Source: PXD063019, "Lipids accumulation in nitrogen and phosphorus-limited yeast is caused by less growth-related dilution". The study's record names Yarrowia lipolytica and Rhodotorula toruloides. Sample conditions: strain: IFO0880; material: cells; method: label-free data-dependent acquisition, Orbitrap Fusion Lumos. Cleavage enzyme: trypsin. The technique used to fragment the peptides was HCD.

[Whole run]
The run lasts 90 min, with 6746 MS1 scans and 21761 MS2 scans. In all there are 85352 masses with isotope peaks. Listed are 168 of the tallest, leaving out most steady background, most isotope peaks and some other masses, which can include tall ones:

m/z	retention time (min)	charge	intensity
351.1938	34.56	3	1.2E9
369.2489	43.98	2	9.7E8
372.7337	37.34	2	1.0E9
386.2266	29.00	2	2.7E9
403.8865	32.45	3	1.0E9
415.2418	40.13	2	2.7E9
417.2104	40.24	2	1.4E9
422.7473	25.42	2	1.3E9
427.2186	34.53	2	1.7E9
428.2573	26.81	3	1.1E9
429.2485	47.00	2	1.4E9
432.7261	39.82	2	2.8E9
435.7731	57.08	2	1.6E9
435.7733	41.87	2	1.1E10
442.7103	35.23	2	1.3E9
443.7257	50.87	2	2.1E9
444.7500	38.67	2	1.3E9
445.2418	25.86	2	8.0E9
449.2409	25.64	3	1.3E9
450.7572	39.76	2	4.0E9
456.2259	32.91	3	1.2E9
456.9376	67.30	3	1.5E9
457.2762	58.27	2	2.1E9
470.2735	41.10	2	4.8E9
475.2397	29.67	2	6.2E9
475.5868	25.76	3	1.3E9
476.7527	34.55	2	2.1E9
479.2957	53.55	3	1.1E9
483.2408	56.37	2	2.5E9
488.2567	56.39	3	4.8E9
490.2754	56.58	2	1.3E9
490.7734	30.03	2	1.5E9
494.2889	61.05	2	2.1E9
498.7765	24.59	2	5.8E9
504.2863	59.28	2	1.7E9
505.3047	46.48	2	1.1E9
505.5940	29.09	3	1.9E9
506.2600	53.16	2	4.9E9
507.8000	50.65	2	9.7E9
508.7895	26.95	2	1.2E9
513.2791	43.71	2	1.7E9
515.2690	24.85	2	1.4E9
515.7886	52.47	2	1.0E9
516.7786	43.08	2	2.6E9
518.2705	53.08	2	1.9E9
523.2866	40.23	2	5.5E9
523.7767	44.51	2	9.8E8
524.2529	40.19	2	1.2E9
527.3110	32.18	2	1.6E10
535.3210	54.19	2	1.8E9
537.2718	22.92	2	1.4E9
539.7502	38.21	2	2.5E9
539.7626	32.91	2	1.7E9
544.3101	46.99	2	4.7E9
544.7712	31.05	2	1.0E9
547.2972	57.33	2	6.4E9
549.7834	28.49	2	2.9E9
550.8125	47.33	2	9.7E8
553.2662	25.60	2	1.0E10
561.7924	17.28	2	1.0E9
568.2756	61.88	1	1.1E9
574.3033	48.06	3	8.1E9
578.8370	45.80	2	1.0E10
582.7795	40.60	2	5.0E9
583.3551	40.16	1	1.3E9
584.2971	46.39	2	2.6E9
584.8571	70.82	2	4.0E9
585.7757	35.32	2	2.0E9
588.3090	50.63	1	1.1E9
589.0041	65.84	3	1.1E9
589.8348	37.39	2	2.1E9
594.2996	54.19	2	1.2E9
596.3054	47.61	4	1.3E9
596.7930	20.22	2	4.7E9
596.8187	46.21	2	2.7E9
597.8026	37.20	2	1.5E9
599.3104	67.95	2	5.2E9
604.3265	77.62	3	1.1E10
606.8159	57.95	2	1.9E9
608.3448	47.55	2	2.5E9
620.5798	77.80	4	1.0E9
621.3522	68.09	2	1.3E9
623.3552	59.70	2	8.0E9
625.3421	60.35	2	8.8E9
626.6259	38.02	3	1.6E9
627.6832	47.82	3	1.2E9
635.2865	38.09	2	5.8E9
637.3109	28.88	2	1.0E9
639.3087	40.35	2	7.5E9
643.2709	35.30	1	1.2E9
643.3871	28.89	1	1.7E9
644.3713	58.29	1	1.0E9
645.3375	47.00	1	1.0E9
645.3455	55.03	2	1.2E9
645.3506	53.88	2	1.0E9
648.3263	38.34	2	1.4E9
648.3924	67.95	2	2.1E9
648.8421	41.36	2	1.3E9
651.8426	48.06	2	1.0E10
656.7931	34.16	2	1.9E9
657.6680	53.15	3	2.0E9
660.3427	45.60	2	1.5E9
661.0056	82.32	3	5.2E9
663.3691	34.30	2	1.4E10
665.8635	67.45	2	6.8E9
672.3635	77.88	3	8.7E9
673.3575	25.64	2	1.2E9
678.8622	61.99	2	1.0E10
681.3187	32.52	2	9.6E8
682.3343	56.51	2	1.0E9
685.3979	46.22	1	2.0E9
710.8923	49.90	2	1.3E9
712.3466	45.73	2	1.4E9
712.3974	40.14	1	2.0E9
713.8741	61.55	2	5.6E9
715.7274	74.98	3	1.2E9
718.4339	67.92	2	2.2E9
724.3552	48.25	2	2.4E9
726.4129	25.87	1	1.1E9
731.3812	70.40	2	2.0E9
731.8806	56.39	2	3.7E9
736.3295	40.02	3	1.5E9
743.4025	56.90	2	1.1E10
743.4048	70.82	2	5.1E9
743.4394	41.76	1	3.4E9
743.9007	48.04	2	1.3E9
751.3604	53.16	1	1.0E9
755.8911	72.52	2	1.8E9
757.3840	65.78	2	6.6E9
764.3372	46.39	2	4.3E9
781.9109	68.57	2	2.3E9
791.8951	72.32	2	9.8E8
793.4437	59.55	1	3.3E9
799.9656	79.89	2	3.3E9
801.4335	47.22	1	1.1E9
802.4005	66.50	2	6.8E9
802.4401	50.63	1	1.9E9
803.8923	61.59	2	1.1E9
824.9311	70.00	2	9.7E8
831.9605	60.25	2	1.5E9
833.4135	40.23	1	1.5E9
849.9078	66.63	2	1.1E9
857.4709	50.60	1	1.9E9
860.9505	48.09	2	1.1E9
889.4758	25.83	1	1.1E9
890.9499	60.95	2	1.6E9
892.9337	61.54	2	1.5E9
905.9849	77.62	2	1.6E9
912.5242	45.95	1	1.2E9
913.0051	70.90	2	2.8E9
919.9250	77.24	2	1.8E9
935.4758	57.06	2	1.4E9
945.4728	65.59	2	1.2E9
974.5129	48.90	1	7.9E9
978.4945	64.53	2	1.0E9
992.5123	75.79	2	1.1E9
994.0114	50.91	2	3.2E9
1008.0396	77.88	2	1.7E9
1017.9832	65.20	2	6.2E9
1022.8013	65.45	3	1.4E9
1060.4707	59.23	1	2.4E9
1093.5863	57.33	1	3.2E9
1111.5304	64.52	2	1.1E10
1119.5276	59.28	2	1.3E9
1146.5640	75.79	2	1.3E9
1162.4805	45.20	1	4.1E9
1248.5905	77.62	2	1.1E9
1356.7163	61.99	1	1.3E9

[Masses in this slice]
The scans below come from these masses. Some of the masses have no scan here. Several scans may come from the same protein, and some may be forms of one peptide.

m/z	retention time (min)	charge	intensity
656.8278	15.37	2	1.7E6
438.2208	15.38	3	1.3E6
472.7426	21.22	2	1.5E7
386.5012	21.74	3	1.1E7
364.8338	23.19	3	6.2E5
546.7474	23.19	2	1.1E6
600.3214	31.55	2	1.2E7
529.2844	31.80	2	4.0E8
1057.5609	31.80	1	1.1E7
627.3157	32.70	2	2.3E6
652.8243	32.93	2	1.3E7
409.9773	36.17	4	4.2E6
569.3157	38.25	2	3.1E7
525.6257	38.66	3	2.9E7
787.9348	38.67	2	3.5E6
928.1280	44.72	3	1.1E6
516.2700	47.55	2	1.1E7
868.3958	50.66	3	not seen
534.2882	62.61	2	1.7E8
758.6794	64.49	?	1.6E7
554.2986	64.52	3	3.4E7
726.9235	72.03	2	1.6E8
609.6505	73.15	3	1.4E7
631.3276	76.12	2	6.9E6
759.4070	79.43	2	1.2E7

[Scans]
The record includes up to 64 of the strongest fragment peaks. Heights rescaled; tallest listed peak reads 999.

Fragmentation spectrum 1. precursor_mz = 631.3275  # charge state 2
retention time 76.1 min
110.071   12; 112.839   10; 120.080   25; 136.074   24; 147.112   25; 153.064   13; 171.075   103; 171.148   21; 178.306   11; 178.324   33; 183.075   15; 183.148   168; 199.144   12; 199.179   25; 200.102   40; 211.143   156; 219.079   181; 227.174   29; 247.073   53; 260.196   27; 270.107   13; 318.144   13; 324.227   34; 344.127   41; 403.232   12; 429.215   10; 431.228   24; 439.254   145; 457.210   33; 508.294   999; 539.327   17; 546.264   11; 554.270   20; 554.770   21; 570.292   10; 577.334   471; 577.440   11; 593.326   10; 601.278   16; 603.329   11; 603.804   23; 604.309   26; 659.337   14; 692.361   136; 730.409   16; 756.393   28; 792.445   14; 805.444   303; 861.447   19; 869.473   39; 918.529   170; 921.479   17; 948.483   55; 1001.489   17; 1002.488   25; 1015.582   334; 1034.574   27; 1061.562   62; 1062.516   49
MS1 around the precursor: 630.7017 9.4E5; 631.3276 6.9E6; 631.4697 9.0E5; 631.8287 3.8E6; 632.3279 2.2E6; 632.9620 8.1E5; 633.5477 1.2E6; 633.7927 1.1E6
Assigned peaks:
* 147.11 = y1
* 260.20 = y2
* 577.33 = y5
* 692.36 = y6
* 805.44 = y7
* 918.53 = y8
* 1015.58 = y9
* 508.29 = y9^2+
* 247.07 = b2
* 344.13 = b3
* 457.21 = b4
* 570.29 = b5
* 219.08 = a2
* 429.22 = a4
* 183.15 = int. PL-CO
* 199.18 = int. LI-CO
* 211.14 = int. PL
* 227.17 = int. LI
* 270.11 = int. DPG
* 318.14 = int. PGY
* 324.23 = int. PLI
* 431.23 = int. PGYL
* 439.25 = int. PLID
* 593.33 = int. PLIDPG
* 136.07 = Imm-Y
Top candidate: DMPLIDPGYLK
Confidence in the match: confident
Lower-ranked matches: -
Source protein: BY PROTMAP: gi|647402285|emb|CDR48567.1| RHTO0S18e02960g1_1 [Rhodosporidium toruloides] (FGENESH: predicted gene_4.17, A0A0K3CCW3)

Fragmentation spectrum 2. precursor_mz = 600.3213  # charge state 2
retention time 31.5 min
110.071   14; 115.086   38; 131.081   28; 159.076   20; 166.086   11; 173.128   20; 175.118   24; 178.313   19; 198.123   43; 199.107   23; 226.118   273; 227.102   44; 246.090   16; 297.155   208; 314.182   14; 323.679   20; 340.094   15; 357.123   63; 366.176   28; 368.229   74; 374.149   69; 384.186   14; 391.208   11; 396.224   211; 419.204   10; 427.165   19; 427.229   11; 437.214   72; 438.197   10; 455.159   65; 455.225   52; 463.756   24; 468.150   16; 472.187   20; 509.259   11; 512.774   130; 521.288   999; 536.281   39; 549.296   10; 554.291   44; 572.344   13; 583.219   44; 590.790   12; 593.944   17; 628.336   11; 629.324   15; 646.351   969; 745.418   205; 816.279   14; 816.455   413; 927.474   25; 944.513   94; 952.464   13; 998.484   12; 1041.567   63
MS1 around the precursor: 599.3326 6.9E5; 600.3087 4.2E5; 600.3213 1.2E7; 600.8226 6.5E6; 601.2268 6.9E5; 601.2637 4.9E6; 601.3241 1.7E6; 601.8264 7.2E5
Assigned peaks:
* 175.12 = y1
* 549.30 = y5
* 646.35 = y6
* 323.68 = y6^2+
* 745.42 = y7
* 816.46 = y8
* 944.51 = y9
* 1041.57 = y10
* 521.29 = y10^2+
* 159.08 = b2
* 384.19 = b4
* 455.23 = b5
* 554.29 = b6
* 628.34 = y6-H2O
* 629.32 = y6-NH3
* 463.76 = y9-H2O^2+
* 512.77 = y10-NH3^2+
* 366.18 = b4-H2O
* 437.21 = b5-H2O
* 438.20 = b5-NH3
* 536.28 = b6-H2O
* 131.08 = a2
* 427.23 = a5
* 198.12 = int. PQ-CO
* 226.12 = int. PQ
* 297.16 = int. APQ
* 396.22 = int. PQAV
Top candidate: SAPQAVPSSSLR
Confidence in the match: confident
Lower-ranked matches: -
Source protein: Nucleoporin nup189 (FGENESH: predicted gene_14.92, A0A0K3CTW7)

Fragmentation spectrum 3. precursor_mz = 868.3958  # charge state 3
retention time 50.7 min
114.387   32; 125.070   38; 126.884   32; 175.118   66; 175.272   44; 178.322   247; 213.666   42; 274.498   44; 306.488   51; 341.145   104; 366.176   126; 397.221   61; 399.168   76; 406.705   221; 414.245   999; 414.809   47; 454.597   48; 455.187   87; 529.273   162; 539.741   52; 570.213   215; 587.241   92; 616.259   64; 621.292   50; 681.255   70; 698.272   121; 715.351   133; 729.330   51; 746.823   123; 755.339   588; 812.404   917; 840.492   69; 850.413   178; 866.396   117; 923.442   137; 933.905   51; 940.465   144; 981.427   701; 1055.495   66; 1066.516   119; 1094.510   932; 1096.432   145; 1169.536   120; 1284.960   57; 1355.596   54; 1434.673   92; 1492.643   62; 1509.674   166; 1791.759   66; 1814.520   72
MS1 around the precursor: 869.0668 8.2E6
Assigned peaks:
* 175.12 = y1
* 414.25 = y4
* 529.27 = y5
* 715.35 = y6
* 812.40 = y7
* 406.71 = y7^2+
* 940.47 = y8
* 1055.50 = y9
* 1169.54 = y10
* 1355.60 = y12
* 1509.67 = y14
* 755.34 = y14^2+
* 366.18 = b3
* 621.29 = b6
* 866.40 = b9
* 981.43 = b10
* 1094.51 = b11
* 1791.76 = b18
* 397.22 = y4-NH3
* 923.44 = y8-NH3
* 1492.64 = y14-NH3
* 746.82 = y14-NH3^2+
* 1066.52 = a11
* 341.15 = int. DQP
* 399.17 = int. PWD
* 455.19 = int. NDQP
* 570.21 = int. PGGEND
Top candidate: VEHPSASSADLPGGENDQPWDPAAR
Confidence in the match: confident
Lower-ranked matches: -
Source protein: Proteophosphoglycan 5 (FGENESH: predicted gene_9.213, A0A0K3CP87)

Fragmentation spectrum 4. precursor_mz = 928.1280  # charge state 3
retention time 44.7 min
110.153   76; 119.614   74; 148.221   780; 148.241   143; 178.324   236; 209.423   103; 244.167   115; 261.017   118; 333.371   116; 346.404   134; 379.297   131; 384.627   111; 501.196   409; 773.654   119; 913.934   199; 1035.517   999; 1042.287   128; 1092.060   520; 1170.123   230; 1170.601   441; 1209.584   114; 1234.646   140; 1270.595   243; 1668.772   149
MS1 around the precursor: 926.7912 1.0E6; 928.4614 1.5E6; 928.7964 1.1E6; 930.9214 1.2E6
Assigned peaks:
* 244.17 = y2
* 1035.52 = y20^2+
* 1092.06 = y21^2+
* 1170.12 = y23^2+
* 501.20 = b5
Top candidate: (+42.01)-ADSQGVLPESGSAEAPPAPPRNPRDPK
Confidence in the match: possible
Lower-ranked matches: -
Source protein: Proteophosphoglycan 5 (FGENESH: predicted gene_11.25, A0A0K3CL35), if the peptide is right

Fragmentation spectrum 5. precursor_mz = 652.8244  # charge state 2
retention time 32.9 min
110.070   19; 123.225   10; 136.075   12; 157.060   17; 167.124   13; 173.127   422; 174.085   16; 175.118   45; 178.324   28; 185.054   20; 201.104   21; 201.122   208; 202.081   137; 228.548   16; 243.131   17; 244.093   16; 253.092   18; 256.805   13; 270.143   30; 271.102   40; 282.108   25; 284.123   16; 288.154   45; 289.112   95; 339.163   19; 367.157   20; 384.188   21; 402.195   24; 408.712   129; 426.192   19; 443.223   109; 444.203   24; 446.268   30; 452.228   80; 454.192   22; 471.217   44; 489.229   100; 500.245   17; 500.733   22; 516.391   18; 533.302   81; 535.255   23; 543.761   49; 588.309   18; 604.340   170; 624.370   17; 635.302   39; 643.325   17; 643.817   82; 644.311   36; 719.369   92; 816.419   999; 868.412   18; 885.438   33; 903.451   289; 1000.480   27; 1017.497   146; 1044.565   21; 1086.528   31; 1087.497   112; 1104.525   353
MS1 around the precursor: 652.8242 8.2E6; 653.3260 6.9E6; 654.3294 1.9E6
Assigned peaks:
* 175.12 = y1
* 446.27 = y4
* 533.30 = y5
* 604.34 = y6
* 719.37 = y7
* 816.42 = y8
* 408.71 = y8^2+
* 903.45 = y9
* 452.23 = y9^2+
* 1017.50 = y10
* 1104.53 = y11
* 201.12 = b2
* 288.15 = b3
* 402.20 = b4
* 489.23 = b5
* 885.44 = y9-H2O
* 443.22 = y9-H2O^2+
* 1000.48 = y10-NH3
* 500.25 = y10-H2O^2+
* 500.73 = y10-NH3^2+
* 1086.53 = y11-H2O
* 1087.50 = y11-NH3
* 543.76 = y11-H2O^2+
* 270.14 = b3-H2O
* 384.19 = b4-H2O
* 471.22 = b5-H2O
* 173.13 = a2
* 643.82 = parent-H2O^2+
* 644.31 = parent-NH3^2+
* 174.09 = int. SN-CO
* 202.08 = int. SN
* 271.10 = int. SNS-H2O
* 284.12 = int. PDA
* 289.11 = int. SNS
Top candidate: SLSNSPDASSALR
Confidence in the match: confident
Lower-ranked matches: -
Source protein: Nucleoporin nup189 (FGENESH: predicted gene_14.92, A0A0K3CTW7)

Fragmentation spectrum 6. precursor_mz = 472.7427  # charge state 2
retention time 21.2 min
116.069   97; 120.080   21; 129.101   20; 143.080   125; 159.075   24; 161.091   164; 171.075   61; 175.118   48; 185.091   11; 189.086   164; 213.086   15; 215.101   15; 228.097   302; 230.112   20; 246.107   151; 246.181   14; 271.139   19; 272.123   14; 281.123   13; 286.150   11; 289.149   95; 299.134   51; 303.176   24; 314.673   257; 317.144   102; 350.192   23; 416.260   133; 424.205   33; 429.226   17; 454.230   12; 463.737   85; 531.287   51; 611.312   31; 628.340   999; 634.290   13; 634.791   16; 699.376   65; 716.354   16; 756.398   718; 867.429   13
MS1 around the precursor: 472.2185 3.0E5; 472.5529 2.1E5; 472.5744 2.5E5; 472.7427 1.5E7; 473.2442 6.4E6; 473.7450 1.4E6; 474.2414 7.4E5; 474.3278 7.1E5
Assigned peaks:
* 175.12 = y1
* 303.18 = y2
* 416.26 = y3
* 531.29 = y4
* 628.34 = y5
* 314.67 = y5^2+
* 699.38 = y6
* 350.19 = y6^2+
* 756.40 = y7
* 429.23 = y8^2+
* 189.09 = b2
* 246.11 = b3
* 317.14 = b4
* 286.15 = y2-NH3
* 611.31 = y5-NH3
* 171.08 = b2-H2O
* 228.10 = b3-H2O
* 299.13 = b4-H2O
* 161.09 = a2
* 289.15 = a4
* 463.74 = parent-H2O^2+
* 159.08 = int. TG
* 185.09 = int. PD-CO
* 213.09 = int. PD
* 230.11 = int. TGA
* 454.23 = int. PDIQ
Top candidate: STGAPDIQR
Confidence in the match: confident
Lower-ranked matches: -
Source protein: 3-hydroxyacyl-CoA dehydrogenase (RHTO0S_22e02080g, A0A061BGD8)

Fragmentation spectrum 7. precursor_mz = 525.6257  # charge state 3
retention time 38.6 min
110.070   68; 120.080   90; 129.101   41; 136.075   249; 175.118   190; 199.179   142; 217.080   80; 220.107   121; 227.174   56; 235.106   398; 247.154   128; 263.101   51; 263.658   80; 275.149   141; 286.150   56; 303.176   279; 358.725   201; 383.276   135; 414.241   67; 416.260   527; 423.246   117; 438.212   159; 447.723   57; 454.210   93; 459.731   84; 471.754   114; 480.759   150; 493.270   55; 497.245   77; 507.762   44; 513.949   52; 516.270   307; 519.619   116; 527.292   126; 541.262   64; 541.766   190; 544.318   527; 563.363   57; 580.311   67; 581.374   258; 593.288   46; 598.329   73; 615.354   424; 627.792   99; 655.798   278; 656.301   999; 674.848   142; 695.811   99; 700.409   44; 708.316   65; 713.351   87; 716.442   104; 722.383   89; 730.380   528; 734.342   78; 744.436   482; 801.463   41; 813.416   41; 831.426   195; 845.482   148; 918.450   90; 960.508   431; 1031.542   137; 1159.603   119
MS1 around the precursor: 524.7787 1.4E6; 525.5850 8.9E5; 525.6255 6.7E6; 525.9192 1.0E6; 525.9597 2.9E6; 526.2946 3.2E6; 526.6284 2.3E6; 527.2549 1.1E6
Assigned peaks:
* 175.12 = y1
* 303.18 = y2
* 416.26 = y3
* 544.32 = y4
* 615.35 = y5
* 730.38 = y6
* 831.43 = y7
* 674.85 = y11^2+
* 227.17 = b2
* 383.28 = b3
* 581.37 = b5
* 744.44 = b6
* 845.48 = b7
* 423.25 = b7^2+
* 960.51 = b8
* 480.76 = b8^2+
* 1031.54 = b9
* 1159.60 = b10
* 580.31 = b10^2+
* 286.15 = y2-NH3
* 527.29 = y4-NH3
* 598.33 = y5-NH3
* 713.35 = y6-NH3
* 813.42 = y7-H2O
* 722.38 = y12-H2O^2+
* 563.36 = b5-H2O
* 414.24 = b7-H2O^2+
* 471.75 = b8-H2O^2+
* 507.76 = b9-NH3^2+
* 199.18 = a2
* 716.44 = a6
* 519.62 = parent-H2O^3+
* 217.08 = int. TD
* 136.08 = Imm-Y
Top candidate: LLRPTYTDAQIQR
Confidence in the match: confident
Lower-ranked matches: -
Source protein: Proteophosphoglycan 5 (FGENESH: predicted gene_11.25, A0A0K3CL35)

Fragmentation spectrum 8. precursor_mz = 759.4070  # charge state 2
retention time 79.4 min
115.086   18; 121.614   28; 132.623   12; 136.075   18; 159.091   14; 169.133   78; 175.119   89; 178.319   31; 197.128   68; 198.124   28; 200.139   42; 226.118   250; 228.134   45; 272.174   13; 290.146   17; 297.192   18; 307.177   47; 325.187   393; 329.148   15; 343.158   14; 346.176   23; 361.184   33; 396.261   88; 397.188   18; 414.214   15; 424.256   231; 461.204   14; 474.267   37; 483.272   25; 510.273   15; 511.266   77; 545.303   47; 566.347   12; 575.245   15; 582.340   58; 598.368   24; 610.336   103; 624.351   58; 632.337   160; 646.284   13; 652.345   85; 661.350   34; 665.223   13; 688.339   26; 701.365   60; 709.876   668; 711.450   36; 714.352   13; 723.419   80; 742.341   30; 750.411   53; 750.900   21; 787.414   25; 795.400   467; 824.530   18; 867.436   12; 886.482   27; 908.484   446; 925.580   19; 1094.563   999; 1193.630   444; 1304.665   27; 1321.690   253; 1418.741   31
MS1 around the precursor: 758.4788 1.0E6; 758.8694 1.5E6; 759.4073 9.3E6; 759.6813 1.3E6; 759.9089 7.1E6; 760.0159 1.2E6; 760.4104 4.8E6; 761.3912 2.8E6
Assigned peaks:
* 175.12 = y1
* 290.15 = y2
* 361.18 = y3
* 474.27 = y4
* 545.30 = y5
* 632.34 = y6
* 795.40 = y7
* 908.48 = y8
* 1094.56 = y9
* 1193.63 = y10
* 1321.69 = y11
* 661.35 = y11^2+
* 1418.74 = y12
* 709.88 = y12^2+
* 197.13 = b2
* 325.19 = b3
* 424.26 = b4
* 610.34 = b5
* 723.42 = b6
* 886.48 = b7
* 1304.67 = y11-NH3
* 652.35 = y11-H2O^2+
* 701.37 = y12-NH3^2+
* 307.18 = b3-H2O
* 169.13 = a2
* 297.19 = a3
* 396.26 = a4
* 582.34 = a5
* 750.90 = parent-NH3^2+
* 198.12 = int. PQ-CO
* 200.14 = int. QV-CO
* 226.12 = int. PQ
* 228.13 = int. QV
* 414.21 = int. QVW
* 511.27 = int. PQVW
* 624.35 = int. PQVWI
* 787.41 = int. PQVWIY
* 136.08 = Imm-Y
* 159.09 = Imm-W
Top candidate: VPQVWIYSALADR
Confidence in the match: confident
Lower-ranked matches: -
Source protein: Nucleoporin nup189 (FGENESH: predicted gene_14.92, A0A0K3CTW7)

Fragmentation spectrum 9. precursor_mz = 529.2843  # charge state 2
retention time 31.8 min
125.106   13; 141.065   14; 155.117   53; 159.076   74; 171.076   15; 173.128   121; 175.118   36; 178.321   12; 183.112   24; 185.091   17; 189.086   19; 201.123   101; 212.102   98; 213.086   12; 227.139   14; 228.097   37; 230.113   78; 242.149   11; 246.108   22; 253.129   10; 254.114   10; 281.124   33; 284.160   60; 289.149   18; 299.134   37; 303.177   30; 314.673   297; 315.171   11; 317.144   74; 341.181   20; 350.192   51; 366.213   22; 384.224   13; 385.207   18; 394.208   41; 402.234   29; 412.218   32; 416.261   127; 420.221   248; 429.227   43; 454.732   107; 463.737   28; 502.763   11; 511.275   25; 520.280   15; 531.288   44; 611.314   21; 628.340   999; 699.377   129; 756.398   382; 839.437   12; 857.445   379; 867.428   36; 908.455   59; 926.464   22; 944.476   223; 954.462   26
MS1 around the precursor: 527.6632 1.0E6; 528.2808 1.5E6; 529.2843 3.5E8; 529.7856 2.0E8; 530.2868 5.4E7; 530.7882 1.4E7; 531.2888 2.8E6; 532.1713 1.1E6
Compared with scan 6, the neutral mass is about 113.08 Da heavier. Recurring here: that scan's y3, y4, y5, y5^2+, y6, y6^2+, y7 and y8^2+.
Assigned peaks:
* 175.12 = y1
* 303.18 = y2
* 416.26 = y3
* 531.29 = y4
* 628.34 = y5
* 314.67 = y5^2+
* 699.38 = y6
* 350.19 = y6^2+
* 756.40 = y7
* 857.45 = y8
* 429.23 = y8^2+
* 944.48 = y9
* 201.12 = b2
* 611.31 = y5-NH3
* 839.44 = y8-H2O
* 420.22 = y8-H2O^2+
* 926.46 = y9-H2O
* 463.74 = y9-H2O^2+
* 183.11 = b2-H2O
* 284.16 = b3-H2O
* 341.18 = b4-H2O
* 412.22 = b5-H2O
* 173.13 = a2
* 520.28 = parent-H2O^2+
* 141.07 = int. TG-H2O
* 159.08 = int. TG
* 171.08 = int. ST-H2O
* 185.09 = int. PD-CO
* 189.09 = int. ST
* 212.10 = int. TGA-H2O
* 213.09 = int. PD
* 228.10 = int. STG-H2O
* 230.11 = int. TGA
* 242.15 = int. IQ
* 246.11 = int. STG
* 317.14 = int. STGA
Top candidate: LSTGAPDIQR
Confidence in the match: confident
Lower-ranked matches: -
Source protein: 3-hydroxyacyl-CoA dehydrogenase (RHTO0S_22e02080g, A0A061BGD8)

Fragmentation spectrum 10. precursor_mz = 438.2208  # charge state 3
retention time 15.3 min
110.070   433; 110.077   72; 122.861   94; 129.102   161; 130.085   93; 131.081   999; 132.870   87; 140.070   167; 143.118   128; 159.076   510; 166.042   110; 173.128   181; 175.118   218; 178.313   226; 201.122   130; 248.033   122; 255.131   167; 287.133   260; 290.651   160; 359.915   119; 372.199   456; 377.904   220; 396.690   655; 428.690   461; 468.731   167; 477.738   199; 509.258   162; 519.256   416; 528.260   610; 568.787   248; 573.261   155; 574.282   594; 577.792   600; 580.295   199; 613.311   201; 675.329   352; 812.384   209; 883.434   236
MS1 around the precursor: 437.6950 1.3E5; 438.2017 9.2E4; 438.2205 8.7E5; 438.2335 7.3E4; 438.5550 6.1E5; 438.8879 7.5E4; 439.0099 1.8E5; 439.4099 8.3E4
Assigned peaks:
* 574.28 = y5
* 675.33 = y6
* 812.38 = y7
* 883.43 = y8
* 477.74 = y9^2+
* 528.26 = y10^2+
* 577.79 = y11^2+
* 613.31 = y12^2+
* 159.08 = b2
* 129.10 = y1-H2O
* 130.09 = y1-NH3
* 468.73 = y9-H2O^2+
* 519.26 = y10-H2O^2+
* 568.79 = y11-H2O^2+
* 131.08 = a2
* 173.13 = int. VT-CO
* 201.12 = int. VT
* 110.07 = Imm-H
Top candidate: SAVTAAHTPDNTK
Confidence in the match: confident
Lower-ranked matches: -
Source protein: RHTO0S02e04346g1_1 (RHTO0S_02e04346g, A0A061AGA3)

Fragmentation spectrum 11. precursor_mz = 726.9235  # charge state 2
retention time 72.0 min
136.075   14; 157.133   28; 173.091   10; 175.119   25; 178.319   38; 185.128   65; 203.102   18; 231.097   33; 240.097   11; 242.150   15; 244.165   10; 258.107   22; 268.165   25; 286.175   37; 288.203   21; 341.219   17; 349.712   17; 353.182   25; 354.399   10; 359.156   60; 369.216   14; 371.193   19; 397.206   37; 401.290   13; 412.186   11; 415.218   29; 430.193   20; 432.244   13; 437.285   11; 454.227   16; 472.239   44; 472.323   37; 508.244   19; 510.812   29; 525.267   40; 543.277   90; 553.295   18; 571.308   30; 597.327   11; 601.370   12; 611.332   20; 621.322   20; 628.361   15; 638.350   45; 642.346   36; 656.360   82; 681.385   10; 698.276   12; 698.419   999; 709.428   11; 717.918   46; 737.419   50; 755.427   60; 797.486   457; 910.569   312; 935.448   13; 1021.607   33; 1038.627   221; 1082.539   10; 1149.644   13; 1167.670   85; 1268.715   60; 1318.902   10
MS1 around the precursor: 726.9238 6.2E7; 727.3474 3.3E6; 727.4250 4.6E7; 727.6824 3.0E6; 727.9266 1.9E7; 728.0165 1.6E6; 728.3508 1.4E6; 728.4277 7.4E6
Assigned peaks:
* 175.12 = y1
* 288.20 = y2
* 401.29 = y3
* 472.32 = y4
* 601.37 = y5
* 698.42 = y6
* 349.71 = y6^2+
* 797.49 = y7
* 910.57 = y8
* 1038.63 = y9
* 1167.67 = y10
* 1268.72 = y11
* 185.13 = b2
* 286.18 = b3
* 415.22 = b4
* 543.28 = b5
* 656.36 = b6
* 755.43 = b7
* 681.39 = y6-NH3
* 1021.61 = y9-NH3
* 510.81 = y9-H2O^2+
* 268.17 = b3-H2O
* 397.21 = b4-H2O
* 525.27 = b5-H2O
* 638.35 = b6-H2O
* 737.42 = b7-H2O
* 157.13 = a2
* 628.36 = a6
* 717.92 = parent-H2O^2+
* 173.09 = int. AT
* 203.10 = int. TE-CO
* 231.10 = int. TE
* 240.10 = int. EQ-H2O
* 242.15 = int. QL
* 258.11 = int. EQ
* 341.22 = int. QLV
* 353.18 = int. EQL-H2O
* 359.16 = int. TEQ
* 371.19 = int. EQL
* 430.19 = int. ATEQ
* 472.24 = int. TEQL
Top candidate: LATEQLVPEAIIR
Confidence in the match: confident
Lower-ranked matches: -
Source protein: Nucleoporin nup189 (FGENESH: predicted gene_14.92, A0A0K3CTW7)

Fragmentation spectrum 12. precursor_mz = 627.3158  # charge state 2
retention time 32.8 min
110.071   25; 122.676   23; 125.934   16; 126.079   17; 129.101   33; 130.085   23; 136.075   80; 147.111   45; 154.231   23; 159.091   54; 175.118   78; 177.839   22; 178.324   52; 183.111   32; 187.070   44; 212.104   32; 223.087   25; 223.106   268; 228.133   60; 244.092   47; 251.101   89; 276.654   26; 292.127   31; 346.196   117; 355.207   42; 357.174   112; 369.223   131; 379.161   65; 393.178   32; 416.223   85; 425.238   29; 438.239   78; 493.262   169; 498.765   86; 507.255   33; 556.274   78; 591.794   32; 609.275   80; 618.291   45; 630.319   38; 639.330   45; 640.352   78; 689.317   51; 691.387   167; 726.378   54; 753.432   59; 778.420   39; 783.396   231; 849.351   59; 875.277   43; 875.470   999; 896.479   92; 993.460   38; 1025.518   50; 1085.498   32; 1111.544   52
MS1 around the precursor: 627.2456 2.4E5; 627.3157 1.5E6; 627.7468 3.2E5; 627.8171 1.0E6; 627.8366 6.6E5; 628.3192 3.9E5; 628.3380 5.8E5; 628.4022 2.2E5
Assigned peaks:
* 175.12 = y1
* 369.22 = y3
* 691.39 = y6
* 346.20 = y6^2+
* 778.42 = y7
* 875.47 = y8
* 438.24 = y8^2+
* 251.10 = b2
* 379.16 = b3
* 493.26 = y9-H2O^2+
* 223.11 = a2
* 292.13 = int. YQ
* 507.26 = int. PSPPQ
* 136.08 = Imm-Y
Top candidate: SYQPSPPQPPR
Confidence in the match: probable
Lower-ranked matches: -
Source protein: BY PROTMAP: gi|342320542|gb|EGU12482.1| Parotid hormone [Rhodotorula glutinis ATCC 204091] (FGENESH: predicted gene_7.101, A0A0K3CH55)

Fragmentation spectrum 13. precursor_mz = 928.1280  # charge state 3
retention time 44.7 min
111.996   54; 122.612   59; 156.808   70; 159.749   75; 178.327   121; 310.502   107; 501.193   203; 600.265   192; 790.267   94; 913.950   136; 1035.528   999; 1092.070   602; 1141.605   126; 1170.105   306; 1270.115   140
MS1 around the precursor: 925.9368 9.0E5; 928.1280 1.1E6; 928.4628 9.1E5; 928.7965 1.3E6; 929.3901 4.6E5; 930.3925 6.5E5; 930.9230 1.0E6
Assigned peaks:
* 1035.53 = y20^2+
* 1092.07 = y21^2+
* 1141.61 = y22^2+
* 1170.11 = y23^2+
* 501.19 = b5
* 600.27 = b6
* 1270.12 = b25^2+
Top candidate: (+42.01)-ADSQGVLPESGSAEAPPAPPRNPRDPK
Confidence in the match: possible
Lower-ranked matches: -
Source protein: Proteophosphoglycan 5 (FGENESH: predicted gene_11.25, A0A0K3CL35), if the peptide is right

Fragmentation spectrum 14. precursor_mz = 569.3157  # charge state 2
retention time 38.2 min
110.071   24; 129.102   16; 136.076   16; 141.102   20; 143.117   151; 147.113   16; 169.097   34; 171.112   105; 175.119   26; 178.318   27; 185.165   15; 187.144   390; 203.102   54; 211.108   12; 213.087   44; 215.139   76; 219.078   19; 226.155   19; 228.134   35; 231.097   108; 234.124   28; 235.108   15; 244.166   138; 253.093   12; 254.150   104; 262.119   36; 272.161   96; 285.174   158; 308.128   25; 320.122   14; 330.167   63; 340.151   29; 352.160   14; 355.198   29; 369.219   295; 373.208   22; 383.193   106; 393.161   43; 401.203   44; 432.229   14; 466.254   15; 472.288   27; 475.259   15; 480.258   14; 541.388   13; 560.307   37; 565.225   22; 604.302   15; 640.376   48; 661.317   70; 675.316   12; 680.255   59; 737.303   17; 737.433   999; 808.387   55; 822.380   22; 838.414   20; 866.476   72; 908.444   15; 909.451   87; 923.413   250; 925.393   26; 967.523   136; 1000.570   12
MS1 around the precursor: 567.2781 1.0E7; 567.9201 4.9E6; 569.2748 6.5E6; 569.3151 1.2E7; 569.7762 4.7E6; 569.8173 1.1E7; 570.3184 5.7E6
Assigned peaks:
* 175.12 = y1
* 472.29 = y4
* 285.17 = y5^2+
* 640.38 = y6
* 737.43 = y7
* 369.22 = y7^2+
* 866.48 = y8
* 967.52 = y9
* 171.11 = b2
* 272.16 = b3
* 401.20 = b4
* 475.26 = y9-H2O^2+
* 254.15 = b3-H2O
* 383.19 = b4-H2O
* 143.12 = a2
* 244.17 = a3
* 373.21 = a4
* 560.31 = parent-H2O^2+
* 141.10 = int. PA-CO
* 169.10 = int. PA
* 203.10 = int. TE-CO
* 213.09 = int. TE-H2O
* 231.10 = int. TE
Top candidate: AVTEPAPPLSR
Confidence in the match: confident
Lower-ranked matches: -
Source protein: Proteophosphoglycan 5 (FGENESH: predicted gene_11.25, A0A0K3CL35)
Looks chimeric with: TIDFGSSADPK/2 at m/z 569.27, with y1 147.11, b2 215.14, b3 330.17, y7 661.32, y8 808.39, y9 923.41

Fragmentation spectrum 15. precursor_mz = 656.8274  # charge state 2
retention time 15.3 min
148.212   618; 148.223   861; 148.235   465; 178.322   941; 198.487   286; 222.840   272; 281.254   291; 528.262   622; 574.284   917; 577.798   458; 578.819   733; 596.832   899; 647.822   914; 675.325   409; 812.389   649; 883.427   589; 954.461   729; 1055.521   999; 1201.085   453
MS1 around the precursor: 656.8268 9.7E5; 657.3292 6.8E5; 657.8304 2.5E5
The same neutral mass as scan 10, at another charge and at about the same time. Shared peaks include scan 10's y5, y6, y7, y8, y10^2+ and y11^2+.
Assigned peaks:
* 574.28 = y5
* 675.33 = y6
* 812.39 = y7
* 883.43 = y8
* 954.46 = y9
* 1055.52 = y10
* 528.26 = y10^2+
* 577.80 = y11^2+
* 647.82 = parent-H2O^2+
Top candidate: SAVTAAHTPDNTK
Confidence in the match: confident
Lower-ranked matches: -
Source protein: RHTO0S02e04346g1_1 (RHTO0S_02e04346g, A0A061AGA3)

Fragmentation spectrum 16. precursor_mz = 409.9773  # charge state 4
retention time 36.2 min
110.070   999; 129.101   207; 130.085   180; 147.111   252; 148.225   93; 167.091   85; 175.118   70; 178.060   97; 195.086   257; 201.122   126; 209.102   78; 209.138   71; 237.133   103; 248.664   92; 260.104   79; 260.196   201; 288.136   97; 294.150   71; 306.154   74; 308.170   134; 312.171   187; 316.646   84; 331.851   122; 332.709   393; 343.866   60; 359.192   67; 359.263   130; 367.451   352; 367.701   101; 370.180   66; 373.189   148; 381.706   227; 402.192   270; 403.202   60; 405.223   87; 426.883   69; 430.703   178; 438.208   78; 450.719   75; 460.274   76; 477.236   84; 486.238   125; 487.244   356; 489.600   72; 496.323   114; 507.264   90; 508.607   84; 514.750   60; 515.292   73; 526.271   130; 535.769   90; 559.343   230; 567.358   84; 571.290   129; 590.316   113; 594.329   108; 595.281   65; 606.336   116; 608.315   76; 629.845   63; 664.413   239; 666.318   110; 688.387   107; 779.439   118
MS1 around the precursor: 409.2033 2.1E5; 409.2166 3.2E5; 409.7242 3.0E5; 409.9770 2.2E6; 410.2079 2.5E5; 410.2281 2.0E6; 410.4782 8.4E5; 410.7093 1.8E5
Assigned peaks:
* 147.11 = y1
* 260.20 = y2
* 359.26 = y3
* 496.32 = y4
* 248.66 = y4^2+
* 567.36 = y5
* 664.41 = y6
* 332.71 = y6^2+
* 779.44 = y7
* 515.29 = y9^2+
* 343.87 = y9^3+
* 594.33 = y11^2+
* 629.85 = y12^2+
* 489.60 = y14^3+
* 367.45 = y14^4+
* 508.61 = y15^3+
* 308.17 = b3
* 608.32 = b7
* 373.19 = b8^2+
* 487.24 = b10^2+
* 535.77 = b11^2+
* 571.29 = b12^2+
* 426.88 = b13^3+
* 129.10 = y1-H2O
* 130.09 = y1-NH3
* 381.71 = y7-NH3^2+
* 167.09 = int. GH-CO
* 195.09 = int. GH
* 209.10 = int. HA
* 209.14 = int. HV-CO
* 237.13 = int. HV
* 306.15 = int. PAH
* 405.22 = int. PAHV
* 110.07 = Imm-H
* 367.70 = y14^4+ iso1
Top candidate: LGHAASAHIDPAHVLK
Confidence in the match: confident
Lower-ranked matches: -
Source protein: non-specific serine/threonine protein kinase (FGENESH: predicted gene_9.405, A0A0K3CJT9)

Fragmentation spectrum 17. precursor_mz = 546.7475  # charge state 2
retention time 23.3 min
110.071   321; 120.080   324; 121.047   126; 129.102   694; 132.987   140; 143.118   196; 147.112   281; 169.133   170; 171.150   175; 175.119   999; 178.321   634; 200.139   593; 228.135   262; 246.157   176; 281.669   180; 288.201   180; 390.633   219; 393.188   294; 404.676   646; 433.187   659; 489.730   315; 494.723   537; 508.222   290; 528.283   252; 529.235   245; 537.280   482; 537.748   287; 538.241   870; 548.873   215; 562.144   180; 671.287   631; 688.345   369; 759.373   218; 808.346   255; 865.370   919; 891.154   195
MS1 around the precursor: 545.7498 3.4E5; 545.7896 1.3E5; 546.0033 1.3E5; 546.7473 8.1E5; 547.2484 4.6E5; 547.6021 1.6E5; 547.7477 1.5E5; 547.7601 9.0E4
Assigned peaks:
* 175.12 = y1
* 393.19 = y3
* 508.22 = y4
* 671.29 = y5
* 808.35 = y6
* 404.68 = y6^2+
* 865.37 = y7
* 433.19 = y7^2+
* 489.73 = y8^2+
* 228.14 = b2
* 200.14 = a2
* 537.75 = parent-H2O^2+
* 538.24 = parent-NH3^2+
* 110.07 = Imm-H
Top candidate: NLGHYDSMR
Confidence in the match: confident
Lower-ranked matches: -
Source protein: non-specific serine/threonine protein kinase (FGENESH: predicted gene_9.405, A0A0K3CJT9)

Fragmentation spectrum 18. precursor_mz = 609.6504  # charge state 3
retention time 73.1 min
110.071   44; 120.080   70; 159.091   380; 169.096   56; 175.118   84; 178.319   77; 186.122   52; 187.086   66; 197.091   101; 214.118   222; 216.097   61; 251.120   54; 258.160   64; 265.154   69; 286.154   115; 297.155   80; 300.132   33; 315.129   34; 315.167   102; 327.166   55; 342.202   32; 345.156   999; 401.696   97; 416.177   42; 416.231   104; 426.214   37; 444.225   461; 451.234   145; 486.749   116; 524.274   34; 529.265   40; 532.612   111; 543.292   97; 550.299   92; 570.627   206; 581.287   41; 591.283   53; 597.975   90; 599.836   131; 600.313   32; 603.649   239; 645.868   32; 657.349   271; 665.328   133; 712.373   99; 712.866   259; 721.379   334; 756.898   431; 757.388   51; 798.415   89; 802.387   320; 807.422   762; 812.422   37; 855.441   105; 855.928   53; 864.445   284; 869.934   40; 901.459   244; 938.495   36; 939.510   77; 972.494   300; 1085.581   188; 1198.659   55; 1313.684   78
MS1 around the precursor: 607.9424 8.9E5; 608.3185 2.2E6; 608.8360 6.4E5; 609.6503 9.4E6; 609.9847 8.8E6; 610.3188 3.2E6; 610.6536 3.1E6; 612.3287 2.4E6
Assigned peaks:
* 175.12 = y1
* 550.30 = y4
* 665.33 = y5
* 802.39 = y6
* 401.70 = y6^2+
* 901.46 = y7
* 451.23 = y7^2+
* 972.49 = y8
* 486.75 = y8^2+
* 1085.58 = y9
* 543.29 = y9^2+
* 1198.66 = y10
* 599.84 = y10^2+
* 1313.68 = y11
* 657.35 = y11^2+
* 721.38 = y12^2+
* 756.90 = y13^2+
* 807.42 = y14^2+
* 864.45 = y15^2+
* 214.12 = b2
* 315.17 = b3
* 712.87 = b13^2+
* 712.37 = y12-H2O^2+
* 798.42 = y14-H2O^2+
* 855.93 = y15-NH3^2+
* 197.09 = b2-NH3
* 297.16 = b3-H2O
* 186.12 = a2
* 603.65 = parent-H2O^3+
* 216.10 = int. NT
* 315.13 = int. AQD
* 342.20 = int. DLL
* 416.18 = int. TAQD
* 110.07 = Imm-H
* 120.08 = Imm-F
Top candidate: VNTAQDLLAVHDFIDR
Confidence in the match: confident
Lower-ranked matches: -
Source protein: BY PROTMAP: gi|472585265|gb|EMS22819.1| citrate lyase subunit beta-like protein [Rhodosporidium toruloides NP11] gi|647399623|emb|CDR44521.1| RHTO0S09e05468g1_1 [Rhodosporidium toruloides] (FGENESH: predicted gene_11.118, A0A0K3CRD3)

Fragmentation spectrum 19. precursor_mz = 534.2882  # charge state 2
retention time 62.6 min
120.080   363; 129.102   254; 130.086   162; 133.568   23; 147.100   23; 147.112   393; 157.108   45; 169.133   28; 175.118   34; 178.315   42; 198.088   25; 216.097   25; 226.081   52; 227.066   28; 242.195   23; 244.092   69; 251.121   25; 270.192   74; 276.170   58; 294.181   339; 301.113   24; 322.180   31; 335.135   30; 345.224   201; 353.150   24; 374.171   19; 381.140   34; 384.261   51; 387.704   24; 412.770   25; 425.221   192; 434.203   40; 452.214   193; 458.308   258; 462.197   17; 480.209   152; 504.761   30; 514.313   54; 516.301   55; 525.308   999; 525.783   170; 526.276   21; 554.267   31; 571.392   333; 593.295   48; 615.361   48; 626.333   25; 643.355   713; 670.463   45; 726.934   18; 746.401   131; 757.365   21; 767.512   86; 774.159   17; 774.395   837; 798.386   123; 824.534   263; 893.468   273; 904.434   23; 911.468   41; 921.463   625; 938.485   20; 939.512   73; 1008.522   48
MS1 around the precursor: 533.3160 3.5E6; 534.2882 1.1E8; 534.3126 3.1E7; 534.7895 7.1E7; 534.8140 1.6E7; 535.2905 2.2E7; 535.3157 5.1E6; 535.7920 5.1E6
Assigned peaks:
* 147.11 = y1
* 294.18 = y2
* 425.22 = y3
* 554.27 = y4
* 798.39 = y6
* 911.47 = y7
* 270.19 = b2
* 514.31 = b4
* 643.36 = b5
* 322.18 = b5^2+
* 774.40 = b6
* 387.70 = b6^2+
* 921.46 = b7
* 129.10 = y1-H2O
* 130.09 = y1-NH3
* 276.17 = y2-H2O
* 626.33 = b5-NH3
* 757.37 = b6-NH3
* 904.43 = b7-NH3
* 242.20 = a2
* 615.36 = a5
* 746.40 = a6
* 893.47 = a7
* 374.17 = int. PFE
* 120.08 = Imm-F
Top candidate: RLPFEMFK
Confidence in the match: confident
Lower-ranked matches: -
Source protein: BY PROTMAP: gi|342320542|gb|EGU12482.1| Parotid hormone [Rhodotorula glutinis ATCC 204091] (FGENESH: predicted gene_7.101, A0A0K3CH55)
Looks chimeric with: QDGPVLLGLR/2 at m/z 534.31, with y1 175.12, b2 244.09, b3 301.11, y3 345.22, y4 458.31, y5 571.39, y6 670.46, y7 767.51, y8 824.53

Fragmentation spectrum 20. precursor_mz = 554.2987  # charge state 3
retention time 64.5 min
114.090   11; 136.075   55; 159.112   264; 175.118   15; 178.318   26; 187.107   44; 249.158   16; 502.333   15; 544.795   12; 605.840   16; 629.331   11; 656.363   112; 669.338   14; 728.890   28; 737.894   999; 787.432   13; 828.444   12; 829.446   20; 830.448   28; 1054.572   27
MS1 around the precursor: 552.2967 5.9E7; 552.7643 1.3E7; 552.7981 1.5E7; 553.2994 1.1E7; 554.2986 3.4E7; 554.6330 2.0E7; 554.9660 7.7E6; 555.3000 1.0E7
Assigned peaks:
* 175.12 = y1
* 502.33 = y4
* 1054.57 = y8
* 605.84 = y9^2+
* 656.36 = y10^2+
* 737.89 = y11^2+
* 787.43 = y12^2+
* 187.11 = b2
* 728.89 = y11-H2O^2+
* 159.11 = a2
* 136.08 = Imm-Y
Top candidate: SVYTRPNLC(+125.05)ILTR
Confidence in the match: confident
Lower-ranked matches: -
Source protein: BY PROTMAP: gi|647402285|emb|CDR48567.1| RHTO0S18e02960g1_1 [Rhodosporidium toruloides] (FGENESH: predicted gene_4.17, A0A0K3CCW3)

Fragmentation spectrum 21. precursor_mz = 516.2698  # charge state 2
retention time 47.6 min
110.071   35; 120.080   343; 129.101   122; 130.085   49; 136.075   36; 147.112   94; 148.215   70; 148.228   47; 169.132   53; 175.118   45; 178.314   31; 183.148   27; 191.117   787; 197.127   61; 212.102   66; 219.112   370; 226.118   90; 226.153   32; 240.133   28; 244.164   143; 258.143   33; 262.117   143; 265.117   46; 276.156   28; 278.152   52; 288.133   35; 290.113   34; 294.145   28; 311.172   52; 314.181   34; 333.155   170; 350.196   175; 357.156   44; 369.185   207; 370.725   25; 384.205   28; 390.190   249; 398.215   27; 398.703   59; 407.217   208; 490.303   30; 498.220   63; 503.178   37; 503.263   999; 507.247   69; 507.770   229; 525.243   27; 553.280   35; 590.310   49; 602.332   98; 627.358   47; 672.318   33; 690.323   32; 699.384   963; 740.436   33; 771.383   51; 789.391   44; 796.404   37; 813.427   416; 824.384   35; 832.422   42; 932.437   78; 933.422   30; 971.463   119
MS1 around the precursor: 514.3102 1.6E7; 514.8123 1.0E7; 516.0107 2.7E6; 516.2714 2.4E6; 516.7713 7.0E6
Assigned peaks:
* 147.11 = y1
* 278.15 = y2
* 503.26 = y4
* 602.33 = y5
* 699.38 = y6
* 350.20 = y6^2+
* 813.43 = y7
* 407.22 = y7^2+
* 219.11 = b2
* 333.16 = b3
* 129.10 = y1-H2O
* 130.09 = y1-NH3
* 796.40 = y7-NH3
* 398.70 = y7-NH3^2+
* 191.12 = a2
* 169.13 = int. PV-CO
* 197.13 = int. PV
* 212.10 = int. NP
* 226.12 = int. PQ
* 262.12 = int. FN
* 311.17 = int. NPV
* 357.16 = int. PQM
* 553.28 = int. PVPQM
* 120.08 = Imm-F
Top candidate: AFNPVPQMK
Confidence in the match: confident
Lower-ranked matches: -
Source protein: 3-hydroxyacyl-CoA dehydrogenase (RHTO0S_22e02080g, A0A061BGD8)

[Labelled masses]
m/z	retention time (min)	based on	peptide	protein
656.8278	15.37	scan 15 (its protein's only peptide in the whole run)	SAVTAAHTPDNTK	RHTO0S02e04346g1_1 (A0A061AGA3) (rests on one peptide)
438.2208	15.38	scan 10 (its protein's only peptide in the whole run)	SAVTAAHTPDNTK	RHTO0S02e04346g1_1 (A0A061AGA3) (rests on one peptide)
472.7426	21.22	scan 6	STGAPDIQR	3-hydroxyacyl-CoA dehydrogenase (A0A061BGD8)
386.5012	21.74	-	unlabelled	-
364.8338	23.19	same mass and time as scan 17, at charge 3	NLGHYDSMR	non-specific serine/threonine protein kinase (A0A0K3CJT9)
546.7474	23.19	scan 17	NLGHYDSMR	non-specific serine/threonine protein kinase (A0A0K3CJT9)
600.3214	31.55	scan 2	SAPQAVPSSSLR	Nucleoporin nup189 (A0A0K3CTW7)
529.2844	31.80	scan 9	LSTGAPDIQR	3-hydroxyacyl-CoA dehydrogenase (A0A061BGD8)
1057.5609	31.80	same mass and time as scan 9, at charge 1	LSTGAPDIQR	3-hydroxyacyl-CoA dehydrogenase (A0A061BGD8)
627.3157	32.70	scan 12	SYQPSPPQPPR	BY PROTMAP: gi|342320542|gb|EGU12482.1| Parotid hormone [Rhodotorula glutinis ATCC 204091] (A0A0K3CH55)
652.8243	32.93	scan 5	SLSNSPDASSALR	Nucleoporin nup189 (A0A0K3CTW7)
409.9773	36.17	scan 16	LGHAASAHIDPAHVLK	non-specific serine/threonine protein kinase (A0A0K3CJT9)
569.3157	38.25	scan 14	AVTEPAPPLSR	Proteophosphoglycan 5 (A0A0K3CL35)
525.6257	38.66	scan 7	LLRPTYTDAQIQR	Proteophosphoglycan 5 (A0A0K3CL35)
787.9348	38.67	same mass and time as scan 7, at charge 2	LLRPTYTDAQIQR	Proteophosphoglycan 5 (A0A0K3CL35)
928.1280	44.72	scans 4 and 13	(+42.01)-ADSQGVLPESGSAEAPPAPPRNPRDPK (uncertain)	Proteophosphoglycan 5 (A0A0K3CL35), if the peptide is right
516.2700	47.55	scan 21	AFNPVPQMK	3-hydroxyacyl-CoA dehydrogenase (A0A061BGD8)
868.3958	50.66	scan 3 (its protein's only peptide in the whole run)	VEHPSASSADLPGGENDQPWDPAAR	Proteophosphoglycan 5 (A0A0K3CP87) (rests on one peptide)
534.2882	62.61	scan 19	RLPFEMFK	BY PROTMAP: gi|342320542|gb|EGU12482.1| Parotid hormone [Rhodotorula glutinis ATCC 204091] (A0A0K3CH55)
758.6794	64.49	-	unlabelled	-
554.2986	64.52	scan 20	SVYTRPNLC(+125.05)ILTR	BY PROTMAP: gi|647402285|emb|CDR48567.1| RHTO0S18e02960g1_1 [Rhodosporidium toruloides] (A0A0K3CCW3)
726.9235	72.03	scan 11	LATEQLVPEAIIR	Nucleoporin nup189 (A0A0K3CTW7)
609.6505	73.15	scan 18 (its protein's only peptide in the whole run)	VNTAQDLLAVHDFIDR	BY PROTMAP: gi|472585265|gb|EMS22819.1| citrate lyase subunit beta-like protein [Rhodosporidium toruloides NP11] gi|647399623|emb|CDR44521.1| RHTO0S09e05468g1_1 [Rhodosporidium toruloides] (A0A0K3CRD3) (rests on one peptide)
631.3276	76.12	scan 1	DMPLIDPGYLK	BY PROTMAP: gi|647402285|emb|CDR48567.1| RHTO0S18e02960g1_1 [Rhodosporidium toruloides] (A0A0K3CCW3)
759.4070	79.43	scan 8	VPQVWIYSALADR	Nucleoporin nup189 (A0A0K3CTW7)

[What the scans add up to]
- Scans 1 and 20: 2 peptides of BY PROTMAP: gi|647402285|emb|CDR48567.1| RHTO0S18e02960g1_1 [Rhodosporidium toruloides] (FGENESH: predicted gene_4.17, A0A0K3CCW3). These scans cover residues 266-278 and 487-497 of its 630 residues.
- Scans 2, 5, 8 and 11: 4 peptides of Nucleoporin nup189 (FGENESH: predicted gene_14.92, A0A0K3CTW7). These scans cover residues 327-339, 358-369, 772-784 and 816-828 of its 982 residues.
- Scans 6, 9 and 21: 3 peptides of 3-hydroxyacyl-CoA dehydrogenase (RHTO0S_22e02080g, A0A061BGD8). These scans cover residues 22-31 and 175-183 of its 324 residues.
- Scans 7 and 14: 2 peptides of Proteophosphoglycan 5 (FGENESH: predicted gene_11.25, A0A0K3CL35). These scans cover residues 529-541 and 998-1008 of its 1257 residues. Scans 4 and 13 may belong here too.
- Scans 12 and 19: 2 peptides of BY PROTMAP: gi|342320542|gb|EGU12482.1| Parotid hormone [Rhodotorula glutinis ATCC 204091] (FGENESH: predicted gene_7.101, A0A0K3CH55). These scans cover residues 285-292 and 804-814 of its 1363 residues.
- Scans 16 and 17: 2 peptides of non-specific serine/threonine protein kinase (FGENESH: predicted gene_9.405, A0A0K3CJT9). These scans cover residues 1060-1075 and 1708-1716 of its 2634 residues.